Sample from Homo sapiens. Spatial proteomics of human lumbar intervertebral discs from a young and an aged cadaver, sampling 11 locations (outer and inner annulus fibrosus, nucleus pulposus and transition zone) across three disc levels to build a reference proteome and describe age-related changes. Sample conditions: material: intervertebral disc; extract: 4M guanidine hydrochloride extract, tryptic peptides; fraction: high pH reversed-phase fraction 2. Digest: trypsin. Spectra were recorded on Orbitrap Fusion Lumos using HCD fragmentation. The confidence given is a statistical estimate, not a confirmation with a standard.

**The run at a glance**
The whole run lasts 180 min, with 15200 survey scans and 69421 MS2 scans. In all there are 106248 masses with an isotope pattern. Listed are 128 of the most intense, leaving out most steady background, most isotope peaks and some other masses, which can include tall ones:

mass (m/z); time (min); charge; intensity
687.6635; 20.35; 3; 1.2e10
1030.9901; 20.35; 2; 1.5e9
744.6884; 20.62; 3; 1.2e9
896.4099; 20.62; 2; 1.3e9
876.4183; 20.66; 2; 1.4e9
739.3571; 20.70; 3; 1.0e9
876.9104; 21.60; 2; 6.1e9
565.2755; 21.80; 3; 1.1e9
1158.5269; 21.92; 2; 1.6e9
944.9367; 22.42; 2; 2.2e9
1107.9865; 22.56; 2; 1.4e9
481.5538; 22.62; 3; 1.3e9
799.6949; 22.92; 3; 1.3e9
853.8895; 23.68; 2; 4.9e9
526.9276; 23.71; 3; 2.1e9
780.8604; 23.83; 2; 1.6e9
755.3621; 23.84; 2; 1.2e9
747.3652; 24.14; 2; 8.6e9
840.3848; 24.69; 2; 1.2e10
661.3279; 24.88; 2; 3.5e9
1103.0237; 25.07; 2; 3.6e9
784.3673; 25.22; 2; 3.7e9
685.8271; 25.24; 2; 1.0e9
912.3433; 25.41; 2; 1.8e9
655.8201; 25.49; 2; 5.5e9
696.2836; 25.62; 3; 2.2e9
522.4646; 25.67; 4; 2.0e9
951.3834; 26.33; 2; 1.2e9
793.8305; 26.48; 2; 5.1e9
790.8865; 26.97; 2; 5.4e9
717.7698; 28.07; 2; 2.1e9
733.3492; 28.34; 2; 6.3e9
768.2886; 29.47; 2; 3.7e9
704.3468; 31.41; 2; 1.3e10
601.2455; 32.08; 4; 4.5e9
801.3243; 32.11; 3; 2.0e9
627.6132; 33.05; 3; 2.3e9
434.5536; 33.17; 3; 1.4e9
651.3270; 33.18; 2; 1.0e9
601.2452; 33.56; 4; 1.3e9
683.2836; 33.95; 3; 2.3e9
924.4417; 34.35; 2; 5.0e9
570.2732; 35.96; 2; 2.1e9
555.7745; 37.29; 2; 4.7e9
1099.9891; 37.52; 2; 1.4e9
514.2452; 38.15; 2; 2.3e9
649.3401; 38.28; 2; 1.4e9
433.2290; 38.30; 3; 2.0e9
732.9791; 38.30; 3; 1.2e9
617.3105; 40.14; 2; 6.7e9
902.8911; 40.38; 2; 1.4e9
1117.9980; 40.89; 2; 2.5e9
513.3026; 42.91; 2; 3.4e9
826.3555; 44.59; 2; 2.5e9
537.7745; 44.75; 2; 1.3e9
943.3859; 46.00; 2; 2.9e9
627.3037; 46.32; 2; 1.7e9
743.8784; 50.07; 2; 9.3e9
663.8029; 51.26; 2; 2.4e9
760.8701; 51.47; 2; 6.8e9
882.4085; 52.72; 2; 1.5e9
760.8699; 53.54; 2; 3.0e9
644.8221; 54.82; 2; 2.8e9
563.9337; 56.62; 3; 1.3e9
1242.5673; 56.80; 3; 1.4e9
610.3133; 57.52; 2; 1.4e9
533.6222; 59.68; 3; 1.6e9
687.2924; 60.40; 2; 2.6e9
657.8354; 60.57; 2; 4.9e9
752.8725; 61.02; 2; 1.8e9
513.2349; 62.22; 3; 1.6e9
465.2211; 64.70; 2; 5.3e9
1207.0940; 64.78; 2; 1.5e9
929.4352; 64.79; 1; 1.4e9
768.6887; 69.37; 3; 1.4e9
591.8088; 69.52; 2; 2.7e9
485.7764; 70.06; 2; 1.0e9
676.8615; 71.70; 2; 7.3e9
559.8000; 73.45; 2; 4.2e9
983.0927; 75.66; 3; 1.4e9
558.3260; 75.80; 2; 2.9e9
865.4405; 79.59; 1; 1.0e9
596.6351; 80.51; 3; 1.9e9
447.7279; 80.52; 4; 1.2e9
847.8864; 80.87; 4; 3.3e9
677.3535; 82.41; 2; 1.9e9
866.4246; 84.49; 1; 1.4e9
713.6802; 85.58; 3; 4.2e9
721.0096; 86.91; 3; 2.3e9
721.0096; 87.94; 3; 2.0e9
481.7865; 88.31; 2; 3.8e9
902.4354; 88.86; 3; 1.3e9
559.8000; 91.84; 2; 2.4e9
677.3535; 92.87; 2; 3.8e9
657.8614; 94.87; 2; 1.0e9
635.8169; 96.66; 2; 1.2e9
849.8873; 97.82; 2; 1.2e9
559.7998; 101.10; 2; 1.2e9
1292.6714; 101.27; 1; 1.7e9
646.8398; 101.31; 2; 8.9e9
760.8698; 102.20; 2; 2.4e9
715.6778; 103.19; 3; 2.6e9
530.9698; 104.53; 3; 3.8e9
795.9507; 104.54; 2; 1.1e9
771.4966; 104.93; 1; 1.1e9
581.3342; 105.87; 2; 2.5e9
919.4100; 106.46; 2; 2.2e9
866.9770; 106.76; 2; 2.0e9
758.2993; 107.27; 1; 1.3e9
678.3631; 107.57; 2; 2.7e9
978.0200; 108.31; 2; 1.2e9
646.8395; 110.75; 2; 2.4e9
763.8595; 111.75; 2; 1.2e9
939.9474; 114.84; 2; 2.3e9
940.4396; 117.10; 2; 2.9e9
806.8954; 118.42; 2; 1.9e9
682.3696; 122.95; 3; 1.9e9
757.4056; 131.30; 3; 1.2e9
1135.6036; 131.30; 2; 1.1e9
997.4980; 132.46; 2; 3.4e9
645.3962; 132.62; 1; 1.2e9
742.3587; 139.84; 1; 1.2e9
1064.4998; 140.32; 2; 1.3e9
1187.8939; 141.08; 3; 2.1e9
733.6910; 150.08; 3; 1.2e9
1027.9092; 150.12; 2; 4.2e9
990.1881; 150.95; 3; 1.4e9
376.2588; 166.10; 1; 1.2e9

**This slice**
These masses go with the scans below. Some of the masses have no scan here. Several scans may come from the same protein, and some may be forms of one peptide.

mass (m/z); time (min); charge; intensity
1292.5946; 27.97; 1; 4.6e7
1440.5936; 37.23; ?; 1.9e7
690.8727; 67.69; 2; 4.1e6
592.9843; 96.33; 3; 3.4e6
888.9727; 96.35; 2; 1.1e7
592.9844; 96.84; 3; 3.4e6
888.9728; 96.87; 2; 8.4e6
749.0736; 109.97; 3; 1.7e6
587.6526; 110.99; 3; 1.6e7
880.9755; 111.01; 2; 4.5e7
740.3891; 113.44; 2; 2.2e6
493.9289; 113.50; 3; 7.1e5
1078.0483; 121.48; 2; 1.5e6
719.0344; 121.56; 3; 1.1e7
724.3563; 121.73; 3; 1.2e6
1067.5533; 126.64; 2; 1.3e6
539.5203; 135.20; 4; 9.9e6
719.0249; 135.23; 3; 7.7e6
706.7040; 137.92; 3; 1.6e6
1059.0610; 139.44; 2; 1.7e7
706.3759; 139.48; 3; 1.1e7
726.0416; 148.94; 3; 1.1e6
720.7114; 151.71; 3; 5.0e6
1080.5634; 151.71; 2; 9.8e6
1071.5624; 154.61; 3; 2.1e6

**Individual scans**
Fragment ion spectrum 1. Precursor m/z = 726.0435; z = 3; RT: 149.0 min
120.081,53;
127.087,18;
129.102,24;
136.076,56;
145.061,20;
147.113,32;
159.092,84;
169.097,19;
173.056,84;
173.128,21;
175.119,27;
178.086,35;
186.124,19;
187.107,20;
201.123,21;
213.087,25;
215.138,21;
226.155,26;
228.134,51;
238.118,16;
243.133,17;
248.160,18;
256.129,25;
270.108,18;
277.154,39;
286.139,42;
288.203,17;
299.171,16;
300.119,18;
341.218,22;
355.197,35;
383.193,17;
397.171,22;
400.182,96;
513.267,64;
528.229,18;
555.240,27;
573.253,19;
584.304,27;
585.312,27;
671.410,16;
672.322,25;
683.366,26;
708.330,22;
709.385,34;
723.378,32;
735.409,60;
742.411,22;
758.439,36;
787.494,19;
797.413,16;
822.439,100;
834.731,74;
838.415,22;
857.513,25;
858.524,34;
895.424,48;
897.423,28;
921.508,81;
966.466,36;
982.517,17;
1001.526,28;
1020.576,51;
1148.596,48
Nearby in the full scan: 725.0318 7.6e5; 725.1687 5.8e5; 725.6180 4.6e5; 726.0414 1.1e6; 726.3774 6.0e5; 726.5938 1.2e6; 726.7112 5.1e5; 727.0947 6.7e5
Best candidate: [Carbamyl]-EINLAPDSSSVVVSGLM[Oxidation]VATK
Confidence: 90%
Alternative assignments: none
Ion assignments:
120.081,53 (none);
127.087,18 (none);
129.102,24 (y1-H2O);
136.076,56 (none);
145.061,20 (a1);
147.113,32 (y1);
159.092,84 (none);
169.097,19 (none);
173.056,84 (b1);
173.128,21 (none);
175.119,27 (none);
178.086,35 (none);
186.124,19 (none);
187.107,20 (none);
201.123,21 (y4-NH3²⁺);
213.087,25 (none);
215.138,21 (none);
226.155,26 (none);
228.134,51 (none);
238.118,16 (none);
243.133,17 (none);
248.160,18 (y2);
256.129,25 (none);
270.108,18 (none);
277.154,39 (none);
286.139,42 (b2);
288.203,17 (none);
299.171,16 (int(NLA));
300.119,18 (int(PDS));
341.218,22 (int(INL));
355.197,35 (none);
383.193,17 (none);
397.171,22 (none);
400.182,96 (b3);
513.267,64 (b4);
528.229,18 (none);
555.240,27 (none);
573.253,19 (int(PDSSSV));
584.304,27 (b5);
585.312,27 (none);
671.410,16 (y7-CH4SO);
672.322,25 (none);
683.366,26 (none);
708.330,22 (none);
709.385,34 (none);
723.378,32 (none);
735.409,60 (y7);
742.411,22 (none);
758.439,36 (y8-CH4SO);
787.494,19 (none);
797.413,16 (none);
822.439,100 (y8);
834.731,74 (none);
838.415,22 (none);
857.513,25 (y9-CH4SO);
858.524,34 (none);
895.424,48 (none);
897.423,28 (none);
921.508,81 (y9);
966.466,36 (none);
982.517,17 (none);
1001.526,28 (none);
1020.576,51 (y10);
1148.596,48 (none)

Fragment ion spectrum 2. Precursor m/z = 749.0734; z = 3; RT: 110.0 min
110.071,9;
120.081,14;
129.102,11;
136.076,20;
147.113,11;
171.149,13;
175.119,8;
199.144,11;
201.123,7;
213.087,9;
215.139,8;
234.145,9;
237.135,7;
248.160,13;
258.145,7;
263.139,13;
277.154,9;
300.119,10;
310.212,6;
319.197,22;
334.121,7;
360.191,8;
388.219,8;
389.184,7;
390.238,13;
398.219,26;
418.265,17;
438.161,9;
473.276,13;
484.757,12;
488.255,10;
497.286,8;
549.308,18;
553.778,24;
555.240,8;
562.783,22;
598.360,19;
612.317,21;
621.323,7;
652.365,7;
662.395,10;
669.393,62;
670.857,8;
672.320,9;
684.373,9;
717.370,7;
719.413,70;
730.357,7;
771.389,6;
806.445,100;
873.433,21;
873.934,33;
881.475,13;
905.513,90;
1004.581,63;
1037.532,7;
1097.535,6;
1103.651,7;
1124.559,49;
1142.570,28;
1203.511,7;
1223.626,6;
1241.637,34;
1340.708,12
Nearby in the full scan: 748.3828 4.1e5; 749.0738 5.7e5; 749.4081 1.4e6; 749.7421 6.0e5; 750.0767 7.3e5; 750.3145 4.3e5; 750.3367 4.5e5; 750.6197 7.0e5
Best candidate: KEINLAPDSSSVVVSGLMVATK
Confidence: 99%
Alternative assignments: none
Ion assignments:
110.071,9 (none);
120.081,14 (none);
129.102,11 (y1-H2O);
136.076,20 (none);
147.113,11 (y1);
171.149,13 (int(VV-CO));
175.119,8 (none);
199.144,11 (int(VV));
201.123,7 (y4-NH3²⁺);
213.087,9 (int(PD));
215.139,8 (none);
234.145,9 (none);
237.135,7 (none);
248.160,13 (y2);
258.145,7 (b2);
263.139,13 (none);
277.154,9 (none);
300.119,10 (int(PDS));
310.212,6 (none);
319.197,22 (y3);
334.121,7 (none);
360.191,8 (none);
388.219,8 (none);
389.184,7 (int(SGLM));
390.238,13 (none);
398.219,26 (none);
418.265,17 (y4);
438.161,9 (none);
473.276,13 (none);
484.757,12 (b9²⁺);
488.255,10 (none);
497.286,8 (none);
549.308,18 (y5);
553.778,24 (none);
555.240,8 (none);
562.783,22 (b11-H2O²⁺);
598.360,19 (b5);
612.317,21 (b12-H2O²⁺);
621.323,7 (b12²⁺);
652.365,7 (b6-NH3);
662.395,10 (y6);
669.393,62 (b6);
670.857,8 (b13²⁺);
672.320,9 (none);
684.373,9 (none);
717.370,7 (none);
719.413,70 (y7);
730.357,7 (none);
771.389,6 (none);
806.445,100 (y8);
873.433,21 (none);
873.934,33 (none);
881.475,13 (b8);
905.513,90 (y9);
1004.581,63 (y10);
1037.532,7 (b10-H2O);
1097.535,6 (none);
1103.651,7 (y11);
1124.559,49 (b11-H2O);
1142.570,28 (b11);
1203.511,7 (none);
1223.626,6 (b12-H2O);
1241.637,34 (b12);
1340.708,12 (b13)

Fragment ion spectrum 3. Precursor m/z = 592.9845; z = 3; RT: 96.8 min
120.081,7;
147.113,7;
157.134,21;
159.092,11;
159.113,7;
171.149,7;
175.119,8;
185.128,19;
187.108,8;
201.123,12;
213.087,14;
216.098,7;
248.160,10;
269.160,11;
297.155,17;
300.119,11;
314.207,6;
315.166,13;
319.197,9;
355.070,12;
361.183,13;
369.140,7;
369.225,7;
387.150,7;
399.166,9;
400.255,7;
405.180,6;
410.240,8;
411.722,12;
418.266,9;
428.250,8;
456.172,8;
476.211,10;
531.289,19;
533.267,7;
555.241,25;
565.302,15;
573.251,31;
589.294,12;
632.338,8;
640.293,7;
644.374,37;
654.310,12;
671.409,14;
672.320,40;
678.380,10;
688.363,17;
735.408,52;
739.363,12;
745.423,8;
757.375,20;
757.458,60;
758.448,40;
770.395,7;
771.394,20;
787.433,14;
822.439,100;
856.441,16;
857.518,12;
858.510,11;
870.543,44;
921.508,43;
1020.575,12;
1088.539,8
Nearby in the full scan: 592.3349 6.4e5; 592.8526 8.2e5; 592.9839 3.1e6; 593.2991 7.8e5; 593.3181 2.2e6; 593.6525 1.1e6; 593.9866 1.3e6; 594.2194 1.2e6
Relative to scan 1, the neutral mass is about 399.18 Da lighter. Recurring here: scan 1's y1, y2, y7, y8, y9 and y10. Shifted by that mass: that scan's b5 to 185.13 (b2 here).
Best candidate: LAPDSSSVVVSGLM[Oxidation]VATK
Confidence: 99%
Alternative assignments: none
Ion assignments:
120.081,7 (none);
147.113,7 (y1);
157.134,21 (a2);
159.092,11 (none);
159.113,7 (none);
171.149,7 (none);
175.119,8 (none);
185.128,19 (b2);
187.108,8 (none);
201.123,12 (y4-NH3²⁺);
213.087,14 (none);
216.098,7 (none);
248.160,10 (y2);
269.160,11 (none);
297.155,17 (none);
300.119,11 (int(PDS));
314.207,6 (none);
315.166,13 (none);
319.197,9 (y3);
355.070,12 (none);
361.183,13 (none);
369.140,7 (none);
369.225,7 (none);
387.150,7 (int(PDSS));
399.166,9 (none);
400.255,7 (y4-H2O);
405.180,6 (int(SGLM[Oxidation]));
410.240,8 (none);
411.722,12 (y8²⁺);
418.266,9 (y4);
428.250,8 (none);
456.172,8 (none);
476.211,10 (none);
531.289,19 (none);
533.267,7 (none);
555.241,25 (none);
565.302,15 (y5);
573.251,31 (int(PDSSSV));
589.294,12 (none);
632.338,8 (none);
640.293,7 (b7-H2O);
644.374,37 (none);
654.310,12 (none);
671.409,14 (y7-CH4SO);
672.320,40 (none);
678.380,10 (y6);
688.363,17 (none);
735.408,52 (y7);
739.363,12 (b8-H2O);
745.423,8 (none);
757.375,20 (b8);
757.458,60 (none);
758.448,40 (none);
770.395,7 (none);
771.394,20 (none);
787.433,14 (none);
822.439,100 (y8);
856.441,16 (b9);
857.518,12 (none);
858.510,11 (none);
870.543,44 (none);
921.508,43 (y9);
1020.575,12 (y10);
1088.539,8 (none)

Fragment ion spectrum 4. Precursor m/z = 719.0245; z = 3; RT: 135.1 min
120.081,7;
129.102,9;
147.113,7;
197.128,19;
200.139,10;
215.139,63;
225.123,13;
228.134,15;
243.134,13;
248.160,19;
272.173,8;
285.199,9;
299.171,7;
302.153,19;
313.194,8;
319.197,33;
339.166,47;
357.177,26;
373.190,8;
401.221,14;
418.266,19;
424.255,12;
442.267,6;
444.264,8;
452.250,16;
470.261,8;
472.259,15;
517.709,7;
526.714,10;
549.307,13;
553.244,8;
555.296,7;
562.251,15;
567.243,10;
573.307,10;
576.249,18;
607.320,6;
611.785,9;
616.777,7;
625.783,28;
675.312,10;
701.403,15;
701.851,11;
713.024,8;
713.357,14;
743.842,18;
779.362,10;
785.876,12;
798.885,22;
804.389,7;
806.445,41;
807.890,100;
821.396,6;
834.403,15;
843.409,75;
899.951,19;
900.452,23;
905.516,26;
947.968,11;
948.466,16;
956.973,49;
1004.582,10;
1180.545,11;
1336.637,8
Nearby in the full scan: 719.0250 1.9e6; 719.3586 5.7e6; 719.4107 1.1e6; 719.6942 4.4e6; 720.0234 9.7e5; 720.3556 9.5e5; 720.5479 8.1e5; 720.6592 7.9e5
Against scan 2, this peptide measures about 90.15 Da lighter. Shared peaks include scan 2's y1, y2, y3, y4, y5, y8, y9 and y10.
Best candidate: EINLAPDSSSVVVSGLMVATK + a calcium ion in place of two protons (+37.947 Da) (site open)
Confidence: 90%
Alternative assignments: none
Ion assignments:
120.081,7 (none);
129.102,9 (y1-H2O);
147.113,7 (y1);
197.128,19 (none);
200.139,10 (int(IN-CO));
215.139,63 (a2);
225.123,13 (b2-H2O);
228.134,15 (int(IN));
243.134,13 (b2);
248.160,19 (y2);
272.173,8 (none);
285.199,9 (none);
299.171,7 (int(NLA));
302.153,19 (int(GLM));
313.194,8 (none);
319.197,33 (y3);
339.166,47 (b3-H2O);
357.177,26 (b3);
373.190,8 (none);
401.221,14 (int(GLMV));
418.266,19 (y4);
424.255,12 (none);
442.267,6 (a4);
444.264,8 (none);
452.250,16 (b4-H2O);
470.261,8 (b4);
472.259,15 (none);
517.709,7 (none);
526.714,10 (none);
549.307,13 (y5);
553.244,8 (none);
555.296,7 (none);
562.251,15 (none);
567.243,10 (none);
573.307,10 (none);
576.249,18 (none);
607.320,6 (none);
611.785,9 (none);
616.777,7 (none);
625.783,28 (none);
675.312,10 (none);
701.403,15 (y7-H2O);
701.851,11 (none);
713.024,8 (p-H2O³⁺);
713.357,14 (p-NH3³⁺);
743.842,18 (none);
779.362,10 (none);
785.876,12 (none);
798.885,22 (y16-H2O²⁺);
804.389,7 (none);
806.445,41 (y8);
807.890,100 (y16²⁺);
821.396,6 (none);
834.403,15 (y17-H2O²⁺);
843.409,75 (y17²⁺);
899.951,19 (y18²⁺);
900.452,23 (y18²⁺+i);
905.516,26 (y9);
947.968,11 (y19-H2O²⁺);
948.466,16 (y19-NH3²⁺);
956.973,49 (y19²⁺);
1004.582,10 (y10);
1180.545,11 (none);
1336.637,8 (none)

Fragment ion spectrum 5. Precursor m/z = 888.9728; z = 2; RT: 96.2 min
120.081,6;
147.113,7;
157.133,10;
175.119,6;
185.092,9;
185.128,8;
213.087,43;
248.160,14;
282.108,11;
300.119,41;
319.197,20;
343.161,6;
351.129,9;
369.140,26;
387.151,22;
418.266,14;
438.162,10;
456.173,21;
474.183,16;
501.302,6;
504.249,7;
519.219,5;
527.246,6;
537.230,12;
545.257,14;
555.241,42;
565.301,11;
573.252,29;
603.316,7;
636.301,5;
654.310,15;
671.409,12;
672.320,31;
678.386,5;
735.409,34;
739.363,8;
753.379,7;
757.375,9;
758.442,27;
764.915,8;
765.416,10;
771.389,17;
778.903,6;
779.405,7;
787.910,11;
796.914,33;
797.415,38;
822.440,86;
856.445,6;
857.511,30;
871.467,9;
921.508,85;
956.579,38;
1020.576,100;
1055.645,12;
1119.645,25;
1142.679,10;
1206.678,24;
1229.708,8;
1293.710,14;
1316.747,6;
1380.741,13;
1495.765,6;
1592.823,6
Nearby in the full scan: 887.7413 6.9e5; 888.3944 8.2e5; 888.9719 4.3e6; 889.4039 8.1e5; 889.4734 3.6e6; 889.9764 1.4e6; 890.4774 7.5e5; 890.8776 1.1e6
Same neutral mass as scan 3, in a different charge state. The peaks in common include scan 3's y3, y4, y5, y6, y7, y8, y9 and y10.
Best candidate: LAPDSSSVVVSGLM[Oxidation]VATK
Confidence: 99%
Alternative assignments: none
Ion assignments:
120.081,6 (none);
147.113,7 (y1);
157.133,10 (a2);
175.119,6 (none);
185.092,9 (int(PD-CO));
185.128,8 (b2);
213.087,43 (int(PD));
248.160,14 (y2);
282.108,11 (int(PDS-H2O));
300.119,41 (int(PDS));
319.197,20 (y3);
343.161,6 (none);
351.129,9 (none);
369.140,26 (none);
387.151,22 (int(PDSS));
418.266,14 (y4);
438.162,10 (none);
456.173,21 (none);
474.183,16 (int(PDSSS));
501.302,6 (y5-CH4SO);
504.249,7 (none);
519.219,5 (none);
527.246,6 (none);
537.230,12 (none);
545.257,14 (none);
555.241,42 (none);
565.301,11 (y5);
573.252,29 (int(PDSSSV));
603.316,7 (none);
636.301,5 (none);
654.310,15 (none);
671.409,12 (y7-CH4SO);
672.320,31 (none);
678.386,5 (y6);
735.409,34 (y7);
739.363,8 (b8-H2O);
753.379,7 (none);
757.375,9 (b8);
758.442,27 (y8-CH4SO);
764.915,8 (y16-CH4SO²⁺);
765.416,10 (y16-CH4SO²⁺+i);
771.389,17 (none);
778.903,6 (none);
779.405,7 (none);
787.910,11 (y16-H2O²⁺);
796.914,33 (y16²⁺);
797.415,38 (y16²⁺+i);
822.440,86 (y8);
856.445,6 (b9);
857.511,30 (y9-CH4SO);
871.467,9 (none);
921.508,85 (y9);
956.579,38 (y10-CH4SO);
1020.576,100 (y10);
1055.645,12 (y11-CH4SO);
1119.645,25 (y11);
1142.679,10 (y12-CH4SO);
1206.678,24 (y12);
1229.708,8 (y13-CH4SO);
1293.710,14 (y13);
1316.747,6 (y14-CH4SO);
1380.741,13 (y14);
1495.765,6 (y15);
1592.823,6 (y16)

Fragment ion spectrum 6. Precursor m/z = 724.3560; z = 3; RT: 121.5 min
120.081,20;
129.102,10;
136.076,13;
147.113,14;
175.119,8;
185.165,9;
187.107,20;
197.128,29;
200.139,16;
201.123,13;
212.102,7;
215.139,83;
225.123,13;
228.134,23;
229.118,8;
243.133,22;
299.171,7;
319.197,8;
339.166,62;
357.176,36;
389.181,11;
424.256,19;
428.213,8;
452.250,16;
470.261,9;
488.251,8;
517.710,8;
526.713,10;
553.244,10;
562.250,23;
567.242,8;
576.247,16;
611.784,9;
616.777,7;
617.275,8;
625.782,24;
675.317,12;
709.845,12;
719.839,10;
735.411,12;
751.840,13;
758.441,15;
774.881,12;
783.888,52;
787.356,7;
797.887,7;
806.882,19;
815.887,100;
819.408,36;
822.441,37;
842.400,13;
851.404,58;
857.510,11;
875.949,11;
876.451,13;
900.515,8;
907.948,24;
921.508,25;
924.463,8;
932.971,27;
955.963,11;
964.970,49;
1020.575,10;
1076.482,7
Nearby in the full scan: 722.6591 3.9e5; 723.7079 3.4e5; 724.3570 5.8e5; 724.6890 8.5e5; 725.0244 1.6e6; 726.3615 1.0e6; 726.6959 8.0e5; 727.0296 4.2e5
Against scan 4, the neutral mass is about 15.99 Da heavier. The peaks in common include that scan's b2, b3, b4, y1 and y3. Shifted by that mass, divided by the ion's charge: scan 4's y8 to 822.44, y9 to 921.51, y10 to 1020.58, y16²⁺ to 815.89, y17²⁺ to 851.40.
Best candidate: EINLAPDSSSVVVSGLM[Oxidation]VATK and a calcium ion in place of two protons (+37.947 Da), position not fixed by the fragments
Confidence: 90%
Alternative assignments: none
Ion assignments:
120.081,20 (none);
129.102,10 (y1-H2O);
136.076,13 (none);
147.113,14 (y1);
175.119,8 (none);
185.165,9 (none);
187.107,20 (int(SV));
197.128,29 (none);
200.139,16 (int(IN-CO));
201.123,13 (y4-NH3²⁺);
212.102,7 (none);
215.139,83 (a2);
225.123,13 (b2-H2O);
228.134,23 (int(IN));
229.118,8 (none);
243.133,22 (b2);
299.171,7 (int(NLA));
319.197,8 (y3);
339.166,62 (b3-H2O);
357.176,36 (b3);
389.181,11 (none);
424.256,19 (none);
428.213,8 (none);
452.250,16 (b4-H2O);
470.261,9 (b4);
488.251,8 (none);
517.710,8 (none);
526.713,10 (none);
553.244,10 (none);
562.250,23 (none);
567.242,8 (none);
576.247,16 (none);
611.784,9 (none);
616.777,7 (none);
617.275,8 (none);
625.782,24 (none);
675.317,12 (none);
709.845,12 (none);
719.839,10 (none);
735.411,12 (y7);
751.840,13 (none);
758.441,15 (y8-CH4SO);
774.881,12 (none);
783.888,52 (y16-CH4SO²⁺);
787.356,7 (none);
797.887,7 (none);
806.882,19 (y16-H2O²⁺);
815.887,100 (y16²⁺);
819.408,36 (y17-CH4SO²⁺);
822.441,37 (y8);
842.400,13 (y17-H2O²⁺);
851.404,58 (y17²⁺);
857.510,11 (y9-CH4SO);
875.949,11 (y18-CH4SO²⁺);
876.451,13 (y18-CH4SO²⁺+i);
900.515,8 (none);
907.948,24 (y18²⁺);
921.508,25 (y9);
924.463,8 (none);
932.971,27 (y19-CH4SO²⁺);
955.963,11 (y19-H2O²⁺);
964.970,49 (y19²⁺);
1020.575,10 (y10);
1076.482,7 (none)

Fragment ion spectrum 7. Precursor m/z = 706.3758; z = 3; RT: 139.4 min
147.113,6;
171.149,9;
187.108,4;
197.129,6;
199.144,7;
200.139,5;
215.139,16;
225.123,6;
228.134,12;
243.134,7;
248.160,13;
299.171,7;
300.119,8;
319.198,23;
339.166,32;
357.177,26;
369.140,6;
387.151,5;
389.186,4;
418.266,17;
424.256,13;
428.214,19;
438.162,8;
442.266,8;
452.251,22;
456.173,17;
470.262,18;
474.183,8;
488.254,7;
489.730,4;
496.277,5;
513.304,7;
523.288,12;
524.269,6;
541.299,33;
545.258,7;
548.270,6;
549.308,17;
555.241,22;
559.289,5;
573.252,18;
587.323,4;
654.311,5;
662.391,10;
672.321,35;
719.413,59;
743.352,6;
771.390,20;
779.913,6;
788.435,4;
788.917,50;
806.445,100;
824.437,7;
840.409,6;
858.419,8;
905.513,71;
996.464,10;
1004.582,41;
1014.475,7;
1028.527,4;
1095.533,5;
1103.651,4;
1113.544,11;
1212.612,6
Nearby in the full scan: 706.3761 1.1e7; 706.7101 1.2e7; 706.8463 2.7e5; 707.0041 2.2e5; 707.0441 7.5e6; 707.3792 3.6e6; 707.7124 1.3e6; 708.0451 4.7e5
Compared with scan 4, the neutral mass is about 37.95 Da lighter. The peaks in common include scan 4's y1, y2, y3, y4, y5, y8, y9 and y10. Shifted by that mass, divided by the ion's charge: scan 4's y16²⁺ to 788.92, y17²⁺ to 824.44.
Best candidate: EINLAPDSSSVVVSGLMVATK
Confidence: 99%
Alternative assignments: none
Ion assignments:
147.113,6 (y1);
171.149,9 (int(VV-CO));
187.108,4 (int(SV));
197.129,6 (none);
199.144,7 (int(VV));
200.139,5 (int(IN-CO));
215.139,16 (a2);
225.123,6 (b2-H2O);
228.134,12 (int(IN));
243.134,7 (b2);
248.160,13 (y2);
299.171,7 (int(NLA));
300.119,8 (int(PDS));
319.198,23 (y3);
339.166,32 (b3-H2O);
357.177,26 (b3);
369.140,6 (none);
387.151,5 (int(PDSS));
389.186,4 (int(SGLM));
418.266,17 (y4);
424.256,13 (none);
428.214,19 (none);
438.162,8 (none);
442.266,8 (a4);
452.251,22 (b4-H2O);
456.173,17 (none);
470.262,18 (b4);
474.183,8 (int(PDSSS));
488.254,7 (none);
489.730,4 (none);
496.277,5 (none);
513.304,7 (a5);
523.288,12 (b5-H2O);
524.269,6 (b5-NH3);
541.299,33 (b5);
545.258,7 (none);
548.270,6 (none);
549.308,17 (y5);
555.241,22 (none);
559.289,5 (none);
573.252,18 (int(PDSSSV));
587.323,4 (none);
654.311,5 (none);
662.391,10 (y6);
672.321,35 (none);
719.413,59 (y7);
743.352,6 (none);
771.390,20 (none);
779.913,6 (y16-H2O²⁺);
788.435,4 (y8-H2O);
788.917,50 (y16²⁺);
806.445,100 (y8);
824.437,7 (y17²⁺);
840.409,6 (b8);
858.419,8 (none);
905.513,71 (y9);
996.464,10 (b10-H2O);
1004.582,41 (y10);
1014.475,7 (b10);
1028.527,4 (none);
1095.533,5 (b11-H2O);
1103.651,4 (y11);
1113.544,11 (b11);
1212.612,6 (b12)

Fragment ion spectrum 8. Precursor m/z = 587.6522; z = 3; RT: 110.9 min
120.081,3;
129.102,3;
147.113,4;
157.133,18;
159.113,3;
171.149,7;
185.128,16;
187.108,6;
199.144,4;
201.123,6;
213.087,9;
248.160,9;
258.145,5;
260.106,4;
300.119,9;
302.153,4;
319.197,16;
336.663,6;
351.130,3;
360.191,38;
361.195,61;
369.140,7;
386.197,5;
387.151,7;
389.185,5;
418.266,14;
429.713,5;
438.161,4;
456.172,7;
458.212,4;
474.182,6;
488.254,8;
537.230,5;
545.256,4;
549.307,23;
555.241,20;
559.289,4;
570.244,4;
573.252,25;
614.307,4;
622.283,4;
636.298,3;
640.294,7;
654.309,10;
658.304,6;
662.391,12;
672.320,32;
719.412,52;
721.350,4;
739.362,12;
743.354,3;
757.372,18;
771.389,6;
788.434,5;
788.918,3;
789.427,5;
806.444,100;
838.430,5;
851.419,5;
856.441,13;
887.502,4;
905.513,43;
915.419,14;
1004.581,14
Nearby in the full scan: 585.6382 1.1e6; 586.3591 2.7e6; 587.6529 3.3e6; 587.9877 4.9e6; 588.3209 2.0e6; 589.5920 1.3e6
Compared with scan 5, this peptide measures about 16.00 Da lighter. Recurring here: that scan's b2, b8, b9, y1, y2, y3 and y4. Shifted by that mass: scan 5's y5 to 549.31, y6 to 662.39, y7 to 719.41, y8 to 806.44, y9 to 905.51.
Best candidate: LAPDSSSVVVSGLMVATK
Confidence: 99%
Alternative assignments: none
Ion assignments:
120.081,3 (none);
129.102,3 (y1-H2O);
147.113,4 (y1);
157.133,18 (a2);
159.113,3 (int(SV-CO));
171.149,7 (int(VV-CO));
185.128,16 (b2);
187.108,6 (int(SV));
199.144,4 (int(VV));
201.123,6 (y4-NH3²⁺);
213.087,9 (int(PD));
248.160,9 (y2);
258.145,5 (int(SGL));
260.106,4 (none);
300.119,9 (int(PDS));
302.153,4 (int(GLM));
319.197,16 (y3);
336.663,6 (none);
351.130,3 (none);
360.191,38 (none);
361.195,61 (none);
369.140,7 (none);
386.197,5 (none);
387.151,7 (int(PDSS));
389.185,5 (int(SGLM));
418.266,14 (y4);
429.713,5 (none);
438.161,4 (none);
456.172,7 (none);
458.212,4 (none);
474.182,6 (int(PDSSS));
488.254,8 (none);
537.230,5 (none);
545.256,4 (none);
549.307,23 (y5);
555.241,20 (none);
559.289,4 (none);
570.244,4 (none);
573.252,25 (int(PDSSSV));
614.307,4 (none);
622.283,4 (none);
636.298,3 (none);
640.294,7 (b7-H2O);
654.309,10 (none);
658.304,6 (b7);
662.391,12 (y6);
672.320,32 (none);
719.412,52 (y7);
721.350,4 (none);
739.362,12 (b8-H2O);
743.354,3 (none);
757.372,18 (b8);
771.389,6 (none);
788.434,5 (y8-H2O);
788.918,3 (y16²⁺);
789.427,5 (none);
806.444,100 (y8);
838.430,5 (b9-H2O);
851.419,5 (none);
856.441,13 (b9);
887.502,4 (y9-H2O);
905.513,43 (y9);
915.419,14 (none);
1004.581,14 (y10)

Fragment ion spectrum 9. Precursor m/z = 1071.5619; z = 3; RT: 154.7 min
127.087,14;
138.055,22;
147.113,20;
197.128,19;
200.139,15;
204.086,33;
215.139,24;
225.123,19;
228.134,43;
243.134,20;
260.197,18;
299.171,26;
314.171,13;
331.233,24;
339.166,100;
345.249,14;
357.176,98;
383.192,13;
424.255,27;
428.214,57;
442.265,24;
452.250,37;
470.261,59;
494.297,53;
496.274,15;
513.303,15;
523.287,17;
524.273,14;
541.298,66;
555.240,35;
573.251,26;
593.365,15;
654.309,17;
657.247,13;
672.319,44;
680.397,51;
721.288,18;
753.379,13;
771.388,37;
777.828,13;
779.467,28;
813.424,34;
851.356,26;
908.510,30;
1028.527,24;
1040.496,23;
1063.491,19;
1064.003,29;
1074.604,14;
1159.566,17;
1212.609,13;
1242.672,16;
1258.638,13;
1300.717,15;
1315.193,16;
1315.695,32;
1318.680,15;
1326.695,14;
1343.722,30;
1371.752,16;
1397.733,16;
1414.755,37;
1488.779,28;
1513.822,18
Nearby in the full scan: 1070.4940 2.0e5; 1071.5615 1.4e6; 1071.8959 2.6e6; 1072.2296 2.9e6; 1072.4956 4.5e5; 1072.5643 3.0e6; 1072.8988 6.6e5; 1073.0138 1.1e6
Compared with scan 7, this peptide measures about 1095.56 Da heavier. The peaks in common include that scan's b2, b3, b4, b5, b12 and y1. Shifted by that mass: scan 7's y2 to 1343.72 (y11 here), y3 to 1414.76 (y12 here), y4 to 1513.82 (y13 here).
Best candidate: EINLAPDSSSVVVSGLMVATK[Carbamyl]YEVSVYALK
Confidence: 90%
Alternative assignments: none
Ion assignments:
127.087,14 (none);
138.055,22 (none);
147.113,20 (y1);
197.128,19 (none);
200.139,15 (int(IN-CO));
204.086,33 (none);
215.139,24 (a2);
225.123,19 (b2-H2O);
228.134,43 (int(IN));
243.134,20 (b2);
260.197,18 (y2);
299.171,26 (int(NLA));
314.171,13 (none);
331.233,24 (y3);
339.166,100 (b3-H2O);
345.249,14 (none);
357.176,98 (b3);
383.192,13 (none);
424.255,27 (none);
428.214,57 (none);
442.265,24 (a4);
452.250,37 (b4-H2O);
470.261,59 (b4);
494.297,53 (y4);
496.274,15 (none);
513.303,15 (a5);
523.287,17 (b5-H2O);
524.273,14 (b5-NH3);
541.298,66 (b5);
555.240,35 (none);
573.251,26 (int(PDSSSV));
593.365,15 (y5);
654.309,17 (none);
657.247,13 (none);
672.319,44 (none);
680.397,51 (y6);
721.288,18 (none);
753.379,13 (b7);
771.388,37 (none);
777.828,13 (none);
779.467,28 (y7);
813.424,34 (none);
851.356,26 (none);
908.510,30 (y8);
1028.527,24 (none);
1040.496,23 (none);
1063.491,19 (none);
1064.003,29 (none);
1074.604,14 (none);
1159.566,17 (none);
1212.609,13 (b12);
1242.672,16 (y10);
1258.638,13 (b24-NH3²⁺);
1300.717,15 (none);
1315.193,16 (none);
1315.695,32 (none);
1318.680,15 (none);
1326.695,14 (y11-NH3);
1343.722,30 (y11);
1371.752,16 (none);
1397.733,16 (y12-NH3);
1414.755,37 (y12);
1488.779,28 (none);
1513.822,18 (y13)

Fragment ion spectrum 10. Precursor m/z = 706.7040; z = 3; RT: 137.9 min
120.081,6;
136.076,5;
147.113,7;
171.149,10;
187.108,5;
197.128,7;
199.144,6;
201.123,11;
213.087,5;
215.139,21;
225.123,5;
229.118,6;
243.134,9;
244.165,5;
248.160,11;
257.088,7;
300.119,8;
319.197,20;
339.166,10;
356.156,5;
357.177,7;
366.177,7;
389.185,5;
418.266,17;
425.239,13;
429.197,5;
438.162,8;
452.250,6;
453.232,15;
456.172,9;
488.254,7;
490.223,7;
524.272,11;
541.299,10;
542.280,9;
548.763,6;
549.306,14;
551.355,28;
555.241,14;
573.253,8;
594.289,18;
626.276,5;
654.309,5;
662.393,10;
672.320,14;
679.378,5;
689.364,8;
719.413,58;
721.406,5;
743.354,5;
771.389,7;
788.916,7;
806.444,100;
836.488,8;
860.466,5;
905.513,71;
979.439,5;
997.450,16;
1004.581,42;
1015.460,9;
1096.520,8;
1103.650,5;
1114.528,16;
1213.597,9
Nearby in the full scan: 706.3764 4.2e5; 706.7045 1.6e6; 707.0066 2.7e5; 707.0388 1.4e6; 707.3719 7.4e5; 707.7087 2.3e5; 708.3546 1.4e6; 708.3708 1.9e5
Best candidate: none found

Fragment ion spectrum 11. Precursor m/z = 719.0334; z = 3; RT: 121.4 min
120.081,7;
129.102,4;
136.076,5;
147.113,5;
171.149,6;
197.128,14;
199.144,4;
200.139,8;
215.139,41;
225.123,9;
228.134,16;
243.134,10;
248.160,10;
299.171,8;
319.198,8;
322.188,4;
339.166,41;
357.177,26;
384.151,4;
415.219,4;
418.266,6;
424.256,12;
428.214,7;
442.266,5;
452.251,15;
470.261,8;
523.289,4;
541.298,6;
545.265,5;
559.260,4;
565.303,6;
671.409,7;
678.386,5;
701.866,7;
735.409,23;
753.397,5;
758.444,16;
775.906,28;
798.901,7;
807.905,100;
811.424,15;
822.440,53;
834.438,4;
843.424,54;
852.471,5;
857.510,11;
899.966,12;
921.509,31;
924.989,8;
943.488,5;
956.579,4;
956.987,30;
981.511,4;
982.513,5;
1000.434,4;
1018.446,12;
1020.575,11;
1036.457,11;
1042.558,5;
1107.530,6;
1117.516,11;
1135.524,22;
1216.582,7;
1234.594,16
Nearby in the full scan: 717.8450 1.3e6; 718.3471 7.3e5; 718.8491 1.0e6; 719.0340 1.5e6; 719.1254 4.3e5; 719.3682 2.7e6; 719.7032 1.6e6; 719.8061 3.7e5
Relative to scan 6, this peptide measures about 15.97 Da lighter. Recurring here: scan 6's b3, b4, y1, y3, y7, y8, y9 and y10. Shifted by that mass, divided by the ion's charge: that scan's y16²⁺ to 807.91, y17²⁺ to 843.42, y18²⁺ to 899.97, y19²⁺ to 956.99.
Best candidate: EINLAPDSSSVVVSGLM[Oxidation]VATK + a sodium ion in place of a proton (+21.982 Da) (site open)
Confidence: 90%
Alternative assignments: none
Ion assignments:
120.081,7 (none);
129.102,4 (y1-H2O);
136.076,5 (none);
147.113,5 (y1);
171.149,6 (int(VV-CO));
197.128,14 (none);
199.144,4 (int(VV));
200.139,8 (int(IN-CO));
215.139,41 (a2);
225.123,9 (b2-H2O);
228.134,16 (int(IN));
243.134,10 (b2);
248.160,10 (y2);
299.171,8 (int(NLA));
319.198,8 (y3);
322.188,4 (none);
339.166,41 (b3-H2O);
357.177,26 (b3);
384.151,4 (none);
415.219,4 (none);
418.266,6 (y4);
424.256,12 (none);
428.214,7 (none);
442.266,5 (a4);
452.251,15 (b4-H2O);
470.261,8 (b4);
523.289,4 (b5-H2O);
541.298,6 (b5);
545.265,5 (none);
559.260,4 (none);
565.303,6 (y5);
671.409,7 (y7-CH4SO);
678.386,5 (y6);
701.866,7 (none);
735.409,23 (y7);
753.397,5 (none);
758.444,16 (y8-CH4SO);
775.906,28 (y16-CH4SO²⁺);
798.901,7 (y16-H2O²⁺);
807.905,100 (y16²⁺);
811.424,15 (y17-CH4SO²⁺);
822.440,53 (y8);
834.438,4 (none);
843.424,54 (y17²⁺);
852.471,5 (none);
857.510,11 (y9-CH4SO);
899.966,12 (y18²⁺);
921.509,31 (y9);
924.989,8 (y19-CH4SO²⁺);
943.488,5 (none);
956.579,4 (y10-CH4SO);
956.987,30 (y19²⁺);
981.511,4 (none);
982.513,5 (none);
1000.434,4 (none);
1018.446,12 (b10-H2O);
1020.575,11 (y10);
1036.457,11 (b10);
1042.558,5 (none);
1107.530,6 (a11);
1117.516,11 (b11-H2O);
1135.524,22 (b11);
1216.582,7 (b12-H2O);
1234.594,16 (b12)

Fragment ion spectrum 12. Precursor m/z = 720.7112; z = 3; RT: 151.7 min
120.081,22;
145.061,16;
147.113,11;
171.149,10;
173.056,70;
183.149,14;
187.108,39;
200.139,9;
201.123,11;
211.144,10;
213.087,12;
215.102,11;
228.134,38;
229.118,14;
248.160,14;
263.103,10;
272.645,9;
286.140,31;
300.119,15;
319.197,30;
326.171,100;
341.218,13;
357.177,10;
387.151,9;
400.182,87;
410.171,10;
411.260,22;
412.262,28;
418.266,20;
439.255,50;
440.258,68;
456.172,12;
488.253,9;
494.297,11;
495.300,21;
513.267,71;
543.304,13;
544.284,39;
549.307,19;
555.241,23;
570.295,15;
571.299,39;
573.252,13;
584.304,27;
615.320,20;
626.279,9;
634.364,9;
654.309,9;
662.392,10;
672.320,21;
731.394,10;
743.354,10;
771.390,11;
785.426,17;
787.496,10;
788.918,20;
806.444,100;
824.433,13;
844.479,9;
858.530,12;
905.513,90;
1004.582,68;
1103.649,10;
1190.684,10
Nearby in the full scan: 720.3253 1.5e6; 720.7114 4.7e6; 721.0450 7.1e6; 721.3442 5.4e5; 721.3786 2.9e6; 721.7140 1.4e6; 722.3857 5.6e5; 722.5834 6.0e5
Against scan 1, the neutral mass is about 16.00 Da lighter. The peaks in common include that scan's b1, b2, b3, b4, b5, y1 and y2. Shifted by that mass: scan 1's y8 to 806.44, y9 to 905.51, y10 to 1004.58.
Best candidate: [Carbamyl]-EINLAPDSSSVVVSGLMVATK
Confidence: 90%
Alternative assignments: none
Ion assignments:
120.081,22 (none);
145.061,16 (a1);
147.113,11 (y1);
171.149,10 (none);
173.056,70 (b1);
183.149,14 (none);
187.108,39 (int(SV));
200.139,9 (int(IN-CO));
201.123,11 (y4-NH3²⁺);
211.144,10 (none);
213.087,12 (int(PD));
215.102,11 (none);
228.134,38 (int(IN));
229.118,14 (none);
248.160,14 (y2);
263.103,10 (none);
272.645,9 (none);
286.140,31 (b2);
300.119,15 (int(PDS));
319.197,30 (y3);
326.171,100 (none);
341.218,13 (int(INL));
357.177,10 (none);
387.151,9 (int(PDSS));
400.182,87 (b3);
410.171,10 (none);
411.260,22 (none);
412.262,28 (none);
418.266,20 (y4);
439.255,50 (none);
440.258,68 (none);
456.172,12 (none);
488.253,9 (none);
494.297,11 (none);
495.300,21 (none);
513.267,71 (b4);
543.304,13 (none);
544.284,39 (none);
549.307,19 (y5);
555.241,23 (none);
570.295,15 (none);
571.299,39 (none);
573.252,13 (int(PDSSSV));
584.304,27 (b5);
615.320,20 (none);
626.279,9 (none);
634.364,9 (none);
654.309,9 (none);
662.392,10 (y6);
672.320,21 (none);
731.394,10 (none);
743.354,10 (none);
771.390,11 (none);
785.426,17 (none);
787.496,10 (none);
788.918,20 (y16²⁺);
806.444,100 (y8);
824.433,13 (y17²⁺);
844.479,9 (none);
858.530,12 (none);
905.513,90 (y9);
1004.582,68 (y10);
1103.649,10 (y11);
1190.684,10 (y12)

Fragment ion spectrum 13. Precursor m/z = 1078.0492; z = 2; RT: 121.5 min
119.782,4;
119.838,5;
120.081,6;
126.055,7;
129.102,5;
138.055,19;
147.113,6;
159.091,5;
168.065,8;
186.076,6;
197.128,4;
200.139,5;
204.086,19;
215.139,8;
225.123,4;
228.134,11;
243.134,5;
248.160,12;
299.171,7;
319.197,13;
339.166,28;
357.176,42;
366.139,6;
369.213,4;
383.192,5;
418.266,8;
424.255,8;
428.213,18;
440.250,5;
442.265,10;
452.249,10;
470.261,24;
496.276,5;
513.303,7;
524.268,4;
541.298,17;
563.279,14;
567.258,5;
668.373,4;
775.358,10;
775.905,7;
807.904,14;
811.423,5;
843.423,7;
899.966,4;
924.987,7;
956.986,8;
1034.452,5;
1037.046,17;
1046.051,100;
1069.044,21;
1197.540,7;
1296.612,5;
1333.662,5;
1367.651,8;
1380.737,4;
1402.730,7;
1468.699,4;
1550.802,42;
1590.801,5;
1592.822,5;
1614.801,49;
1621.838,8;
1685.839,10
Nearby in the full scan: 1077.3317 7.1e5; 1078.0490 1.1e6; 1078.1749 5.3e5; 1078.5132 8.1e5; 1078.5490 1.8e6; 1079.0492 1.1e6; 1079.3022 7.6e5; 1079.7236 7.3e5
The same neutral mass as scan 11, in a different charge state and at about the same time. The peaks in common include that scan's y1, y2, y3, y4, y16²⁺, y17²⁺, y18²⁺ and y19²⁺.
Best candidate: EINLAPDSSSVVVSGLM[Oxidation]VATK + a sodium ion in place of a proton (+21.982 Da) (site open)
Confidence: 90%
Alternative assignments: none
Ion assignments:
119.782,4 (none);
119.838,5 (none);
120.081,6 (none);
126.055,7 (none);
129.102,5 (y1-H2O);
138.055,19 (none);
147.113,6 (y1);
159.091,5 (none);
168.065,8 (none);
186.076,6 (none);
197.128,4 (none);
200.139,5 (int(IN-CO));
204.086,19 (none);
215.139,8 (a2);
225.123,4 (b2-H2O);
228.134,11 (int(IN));
243.134,5 (b2);
248.160,12 (y2);
299.171,7 (int(NLA));
319.197,13 (y3);
339.166,28 (b3-H2O);
357.176,42 (b3);
366.139,6 (none);
369.213,4 (none);
383.192,5 (none);
418.266,8 (y4);
424.255,8 (none);
428.213,18 (none);
440.250,5 (none);
442.265,10 (a4);
452.249,10 (b4-H2O);
470.261,24 (b4);
496.276,5 (none);
513.303,7 (a5);
524.268,4 (b5-NH3);
541.298,17 (b5);
563.279,14 (none);
567.258,5 (none);
668.373,4 (none);
775.358,10 (b7);
775.905,7 (y16-CH4SO²⁺);
807.904,14 (y16²⁺);
811.423,5 (y17-CH4SO²⁺);
843.423,7 (y17²⁺);
899.966,4 (y18²⁺);
924.987,7 (y19-CH4SO²⁺);
956.986,8 (y19²⁺);
1034.452,5 (none);
1037.046,17 (none);
1046.051,100 (p-CH4SO²⁺);
1069.044,21 (p-H2O²⁺);
1197.540,7 (none);
1296.612,5 (none);
1333.662,5 (b13);
1367.651,8 (none);
1380.737,4 (y14);
1402.730,7 (none);
1468.699,4 (none);
1550.802,42 (y16-CH4SO);
1590.801,5 (b16);
1592.822,5 (none);
1614.801,49 (y16);
1621.838,8 (y17-CH4SO);
1685.839,10 (y17)

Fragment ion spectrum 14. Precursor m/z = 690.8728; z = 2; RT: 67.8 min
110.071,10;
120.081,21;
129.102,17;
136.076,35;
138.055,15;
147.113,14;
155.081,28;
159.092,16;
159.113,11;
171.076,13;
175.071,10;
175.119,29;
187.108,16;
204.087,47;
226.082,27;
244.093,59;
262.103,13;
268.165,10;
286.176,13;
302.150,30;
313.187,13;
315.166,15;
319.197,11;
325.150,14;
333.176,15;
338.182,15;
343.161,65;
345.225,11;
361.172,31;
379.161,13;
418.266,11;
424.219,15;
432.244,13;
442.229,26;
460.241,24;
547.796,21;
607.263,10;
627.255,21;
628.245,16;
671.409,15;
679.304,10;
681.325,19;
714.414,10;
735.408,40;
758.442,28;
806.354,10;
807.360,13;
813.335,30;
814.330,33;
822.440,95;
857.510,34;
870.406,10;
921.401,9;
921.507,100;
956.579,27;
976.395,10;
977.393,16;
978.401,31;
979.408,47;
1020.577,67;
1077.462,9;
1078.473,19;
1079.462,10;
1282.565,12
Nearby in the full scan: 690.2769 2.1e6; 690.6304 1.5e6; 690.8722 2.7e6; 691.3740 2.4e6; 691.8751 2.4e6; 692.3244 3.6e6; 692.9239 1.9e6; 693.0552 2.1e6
Against scan 5, this peptide measures about 396.20 Da lighter. The peaks in common include that scan's y1, y3, y4, y7, y8, y9 and y10. Shifted by that mass: scan 5's b8 to 361.17 (b4 here), b9 to 460.24 (b5 here).
Best candidate: SSSVVVSGLM[Oxidation]VATK
Confidence: 99%
Alternative assignments: none
Ion assignments:
110.071,10 (none);
120.081,21 (none);
129.102,17 (y1-H2O);
136.076,35 (none);
138.055,15 (none);
147.113,14 (y1);
155.081,28 (none);
159.092,16 (none);
159.113,11 (none);
171.076,13 (none);
175.071,10 (b2);
175.119,29 (none);
187.108,16 (none);
204.087,47 (none);
226.082,27 (none);
244.093,59 (b3-H2O);
262.103,13 (b3);
268.165,10 (int(SVV-H2O));
286.176,13 (int(SVV));
302.150,30 (none);
313.187,13 (none);
315.166,15 (none);
319.197,11 (y3);
325.150,14 (none);
333.176,15 (a4);
338.182,15 (none);
343.161,65 (b4-H2O);
345.225,11 (none);
361.172,31 (b4);
379.161,13 (none);
418.266,11 (y4);
424.219,15 (none);
432.244,13 (a5);
442.229,26 (b5-H2O);
460.241,24 (b5);
547.796,21 (none);
607.263,10 (none);
627.255,21 (none);
628.245,16 (none);
671.409,15 (y7-CH4SO);
679.304,10 (none);
681.325,19 (none);
714.414,10 (none);
735.408,40 (y7);
758.442,28 (y8-CH4SO);
806.354,10 (none);
807.360,13 (none);
813.335,30 (none);
814.330,33 (none);
822.440,95 (y8);
857.510,34 (y9-CH4SO);
870.406,10 (none);
921.401,9 (none);
921.507,100 (y9);
956.579,27 (y10-CH4SO);
976.395,10 (none);
977.393,16 (none);
978.401,31 (none);
979.408,47 (none);
1020.577,67 (y10);
1077.462,9 (none);
1078.473,19 (none);
1079.462,10 (none);
1282.565,12 (none)

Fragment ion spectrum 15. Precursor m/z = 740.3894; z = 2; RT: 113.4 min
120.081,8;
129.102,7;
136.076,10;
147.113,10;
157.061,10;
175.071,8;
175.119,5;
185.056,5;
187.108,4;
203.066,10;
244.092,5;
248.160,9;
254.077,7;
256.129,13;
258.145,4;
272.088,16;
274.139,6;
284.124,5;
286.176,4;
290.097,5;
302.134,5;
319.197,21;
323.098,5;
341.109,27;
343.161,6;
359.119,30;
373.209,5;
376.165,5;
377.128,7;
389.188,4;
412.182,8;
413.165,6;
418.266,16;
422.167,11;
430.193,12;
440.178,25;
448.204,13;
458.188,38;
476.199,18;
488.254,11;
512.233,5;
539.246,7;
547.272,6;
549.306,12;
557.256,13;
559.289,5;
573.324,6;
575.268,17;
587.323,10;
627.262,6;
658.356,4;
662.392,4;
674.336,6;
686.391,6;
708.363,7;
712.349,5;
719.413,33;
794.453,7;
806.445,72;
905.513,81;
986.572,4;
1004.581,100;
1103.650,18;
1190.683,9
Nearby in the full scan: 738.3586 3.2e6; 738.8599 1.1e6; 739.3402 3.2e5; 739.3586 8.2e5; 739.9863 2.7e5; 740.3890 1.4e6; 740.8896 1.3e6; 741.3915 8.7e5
Against scan 8, this peptide measures about 281.17 Da lighter. Shared peaks include that scan's y3, y4, y5, y6, y7, y8, y9 and y10. Moved by the same mass: that scan's b7 to 377.13 (b4 here), b8 to 476.20 (b5 here), b9 to 575.27 (b6 here).
Best candidate: DSSSVVVSGLMVATK
Confidence: 99%
Alternative assignments: none
Ion assignments:
120.081,8 (none);
129.102,7 (y1-H2O);
136.076,10 (none);
147.113,10 (y1);
157.061,10 (none);
175.071,8 (a2);
175.119,5 (none);
185.056,5 (b2-H2O);
187.108,4 (int(SV));
203.066,10 (b2);
244.092,5 (none);
248.160,9 (y2);
254.077,7 (none);
256.129,13 (int(SSV-H2O));
258.145,4 (int(SGL));
272.088,16 (b3-H2O);
274.139,6 (int(SSV));
284.124,5 (none);
286.176,4 (int(SVV));
290.097,5 (b3);
302.134,5 (none);
319.197,21 (y3);
323.098,5 (none);
341.109,27 (none);
343.161,6 (none);
359.119,30 (b4-H2O);
373.209,5 (int(SSVV));
376.165,5 (none);
377.128,7 (b4);
389.188,4 (int(SGLM));
412.182,8 (none);
413.165,6 (none);
418.266,16 (y4);
422.167,11 (none);
430.193,12 (none);
440.178,25 (none);
448.204,13 (a5);
458.188,38 (b5-H2O);
476.199,18 (b5);
488.254,11 (none);
512.233,5 (none);
539.246,7 (none);
547.272,6 (a6);
549.306,12 (y5);
557.256,13 (b6-H2O);
559.289,5 (none);
573.324,6 (none);
575.268,17 (b6);
587.323,10 (none);
627.262,6 (none);
658.356,4 (none);
662.392,4 (y6);
674.336,6 (b7);
686.391,6 (none);
708.363,7 (none);
712.349,5 (none);
719.413,33 (y7);
794.453,7 (none);
806.445,72 (y8);
905.513,81 (y9);
986.572,4 (y10-H2O);
1004.581,100 (y10);
1103.650,18 (y11);
1190.683,9 (y12)

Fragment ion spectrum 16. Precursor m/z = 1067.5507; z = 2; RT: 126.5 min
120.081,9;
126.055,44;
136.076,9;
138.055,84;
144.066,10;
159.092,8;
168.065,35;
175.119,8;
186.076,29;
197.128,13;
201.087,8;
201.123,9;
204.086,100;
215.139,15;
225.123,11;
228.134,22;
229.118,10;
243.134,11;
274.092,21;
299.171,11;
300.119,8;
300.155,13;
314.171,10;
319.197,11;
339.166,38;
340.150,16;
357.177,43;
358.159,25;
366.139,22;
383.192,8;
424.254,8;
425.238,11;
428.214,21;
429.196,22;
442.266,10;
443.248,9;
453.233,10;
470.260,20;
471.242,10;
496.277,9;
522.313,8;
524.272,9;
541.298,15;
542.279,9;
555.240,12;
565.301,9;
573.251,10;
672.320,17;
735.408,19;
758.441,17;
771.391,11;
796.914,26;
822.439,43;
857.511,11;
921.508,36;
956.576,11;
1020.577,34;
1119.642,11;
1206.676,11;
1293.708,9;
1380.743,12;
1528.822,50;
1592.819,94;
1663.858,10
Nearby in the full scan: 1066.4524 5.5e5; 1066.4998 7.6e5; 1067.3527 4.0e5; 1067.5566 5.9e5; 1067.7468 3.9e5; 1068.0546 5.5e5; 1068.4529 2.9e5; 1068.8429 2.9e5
Against scan 11, the neutral mass is about 20.99 Da lighter. The peaks in common include that scan's b2, y3, y5, y7, y8, y9 and y10.
Best candidate: EIN[Deamidated]LAPDSSSVVVSGLM[Oxidation]VATK
Confidence: 50%
Alternative assignments: EINLAPDSSSVVVSGLM[Oxidation]VATK selected as M+1, 15%; another sequence or form, 35%
The 1 Da shift has two readings: isotope or deamidation.
Ion assignments (best match):
120.081,9 (none);
126.055,44 (none);
136.076,9 (none);
138.055,84 (none);
144.066,10 (none);
159.092,8 (none);
168.065,35 (none);
175.119,8 (none);
186.076,29 (none);
197.128,13 (none);
201.087,8 (none);
201.123,9 (none);
204.086,100 (none);
215.139,15 (a2);
225.123,11 (b2-H2O);
228.134,22 (none);
229.118,10 (none);
243.134,11 (b2);
274.092,21 (none);
299.171,11 (none);
300.119,8 (int(PDS));
300.155,13 (int(N[Deamidated]LA));
314.171,10 (none);
319.197,11 (y3);
339.166,38 (none);
340.150,16 (b3-H2O);
357.177,43 (none);
358.159,25 (b3);
366.139,22 (none);
383.192,8 (none);
424.254,8 (none);
425.238,11 (none);
428.214,21 (none);
429.196,22 (none);
442.266,10 (none);
443.248,9 (a4);
453.233,10 (b4-H2O);
470.260,20 (none);
471.242,10 (b4);
496.277,9 (none);
522.313,8 (none);
524.272,9 (b5-H2O);
541.298,15 (none);
542.279,9 (b5);
555.240,12 (none);
565.301,9 (y5);
573.251,10 (int(PDSSSV));
672.320,17 (none);
735.408,19 (y7);
758.441,17 (y8-CH4SO);
771.391,11 (none);
796.914,26 (y16²⁺);
822.439,43 (y8);
857.511,11 (y9-CH4SO);
921.508,36 (y9);
956.576,11 (y10-CH4SO);
1020.577,34 (y10);
1119.642,11 (y11);
1206.676,11 (y12);
1293.708,9 (y13);
1380.743,12 (y14);
1528.822,50 (y16-CH4SO);
1592.819,94 (y16);
1663.858,10 (y17)

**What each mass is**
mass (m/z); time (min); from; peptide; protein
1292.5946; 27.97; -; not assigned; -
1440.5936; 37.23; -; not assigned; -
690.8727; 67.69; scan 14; SSSVVVSGLM[Oxidation]VATK; FN1
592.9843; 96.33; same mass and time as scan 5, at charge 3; LAPDSSSVVVSGLM[Oxidation]VATK; FN1
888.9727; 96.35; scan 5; LAPDSSSVVVSGLM[Oxidation]VATK; FN1
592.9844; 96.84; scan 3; LAPDSSSVVVSGLM[Oxidation]VATK; FN1
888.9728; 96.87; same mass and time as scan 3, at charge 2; LAPDSSSVVVSGLM[Oxidation]VATK; FN1
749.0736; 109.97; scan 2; KEINLAPDSSSVVVSGLMVATK; FN1
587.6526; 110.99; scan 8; LAPDSSSVVVSGLMVATK; FN1
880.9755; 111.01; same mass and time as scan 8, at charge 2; LAPDSSSVVVSGLMVATK; FN1
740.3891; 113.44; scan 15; DSSSVVVSGLMVATK; FN1
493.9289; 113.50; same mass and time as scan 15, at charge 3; DSSSVVVSGLMVATK; FN1
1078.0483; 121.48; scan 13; EINLAPDSSSVVVSGLM[Oxidation]VATK + a sodium ion in place of a proton (+21.982 Da) (site open); FN1
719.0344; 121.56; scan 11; EINLAPDSSSVVVSGLM[Oxidation]VATK plus a sodium ion in place of a proton (+21.982 Da), site not determined; FN1
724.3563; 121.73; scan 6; EINLAPDSSSVVVSGLM[Oxidation]VATK with a calcium ion in place of two protons (+37.947 Da); the site is not settled; FN1
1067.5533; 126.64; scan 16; EIN[Deamidated]LAPDSSSVVVSGLM[Oxidation]VATK (uncertain); FN1, if the peptide is right
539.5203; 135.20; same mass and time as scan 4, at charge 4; EINLAPDSSSVVVSGLMVATK + a calcium ion in place of two protons (+37.947 Da) (site open); FN1
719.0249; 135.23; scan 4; EINLAPDSSSVVVSGLMVATK plus a calcium ion in place of two protons (+37.947 Da), site not determined; FN1
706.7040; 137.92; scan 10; not assigned; -
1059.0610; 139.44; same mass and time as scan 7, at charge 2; EINLAPDSSSVVVSGLMVATK; FN1
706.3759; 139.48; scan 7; EINLAPDSSSVVVSGLMVATK; FN1
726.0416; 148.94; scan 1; [Carbamyl]-EINLAPDSSSVVVSGLM[Oxidation]VATK; FN1
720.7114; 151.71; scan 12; [Carbamyl]-EINLAPDSSSVVVSGLMVATK; FN1
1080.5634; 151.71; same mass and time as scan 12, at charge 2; [Carbamyl]-EINLAPDSSSVVVSGLMVATK; FN1
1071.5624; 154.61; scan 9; EINLAPDSSSVVVSGLMVATK[Carbamyl]YEVSVYALK; FN1

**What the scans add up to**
- Scans 1, 2, 3, 4, 5, 6, 7, 8, 9, 11, 12, 13, 14 and 15: 6 peptides of Fibronectin (FN1, P02751). These scans cover residues 1857-1887 of its 2477 residues. Scan 16 may belong here too.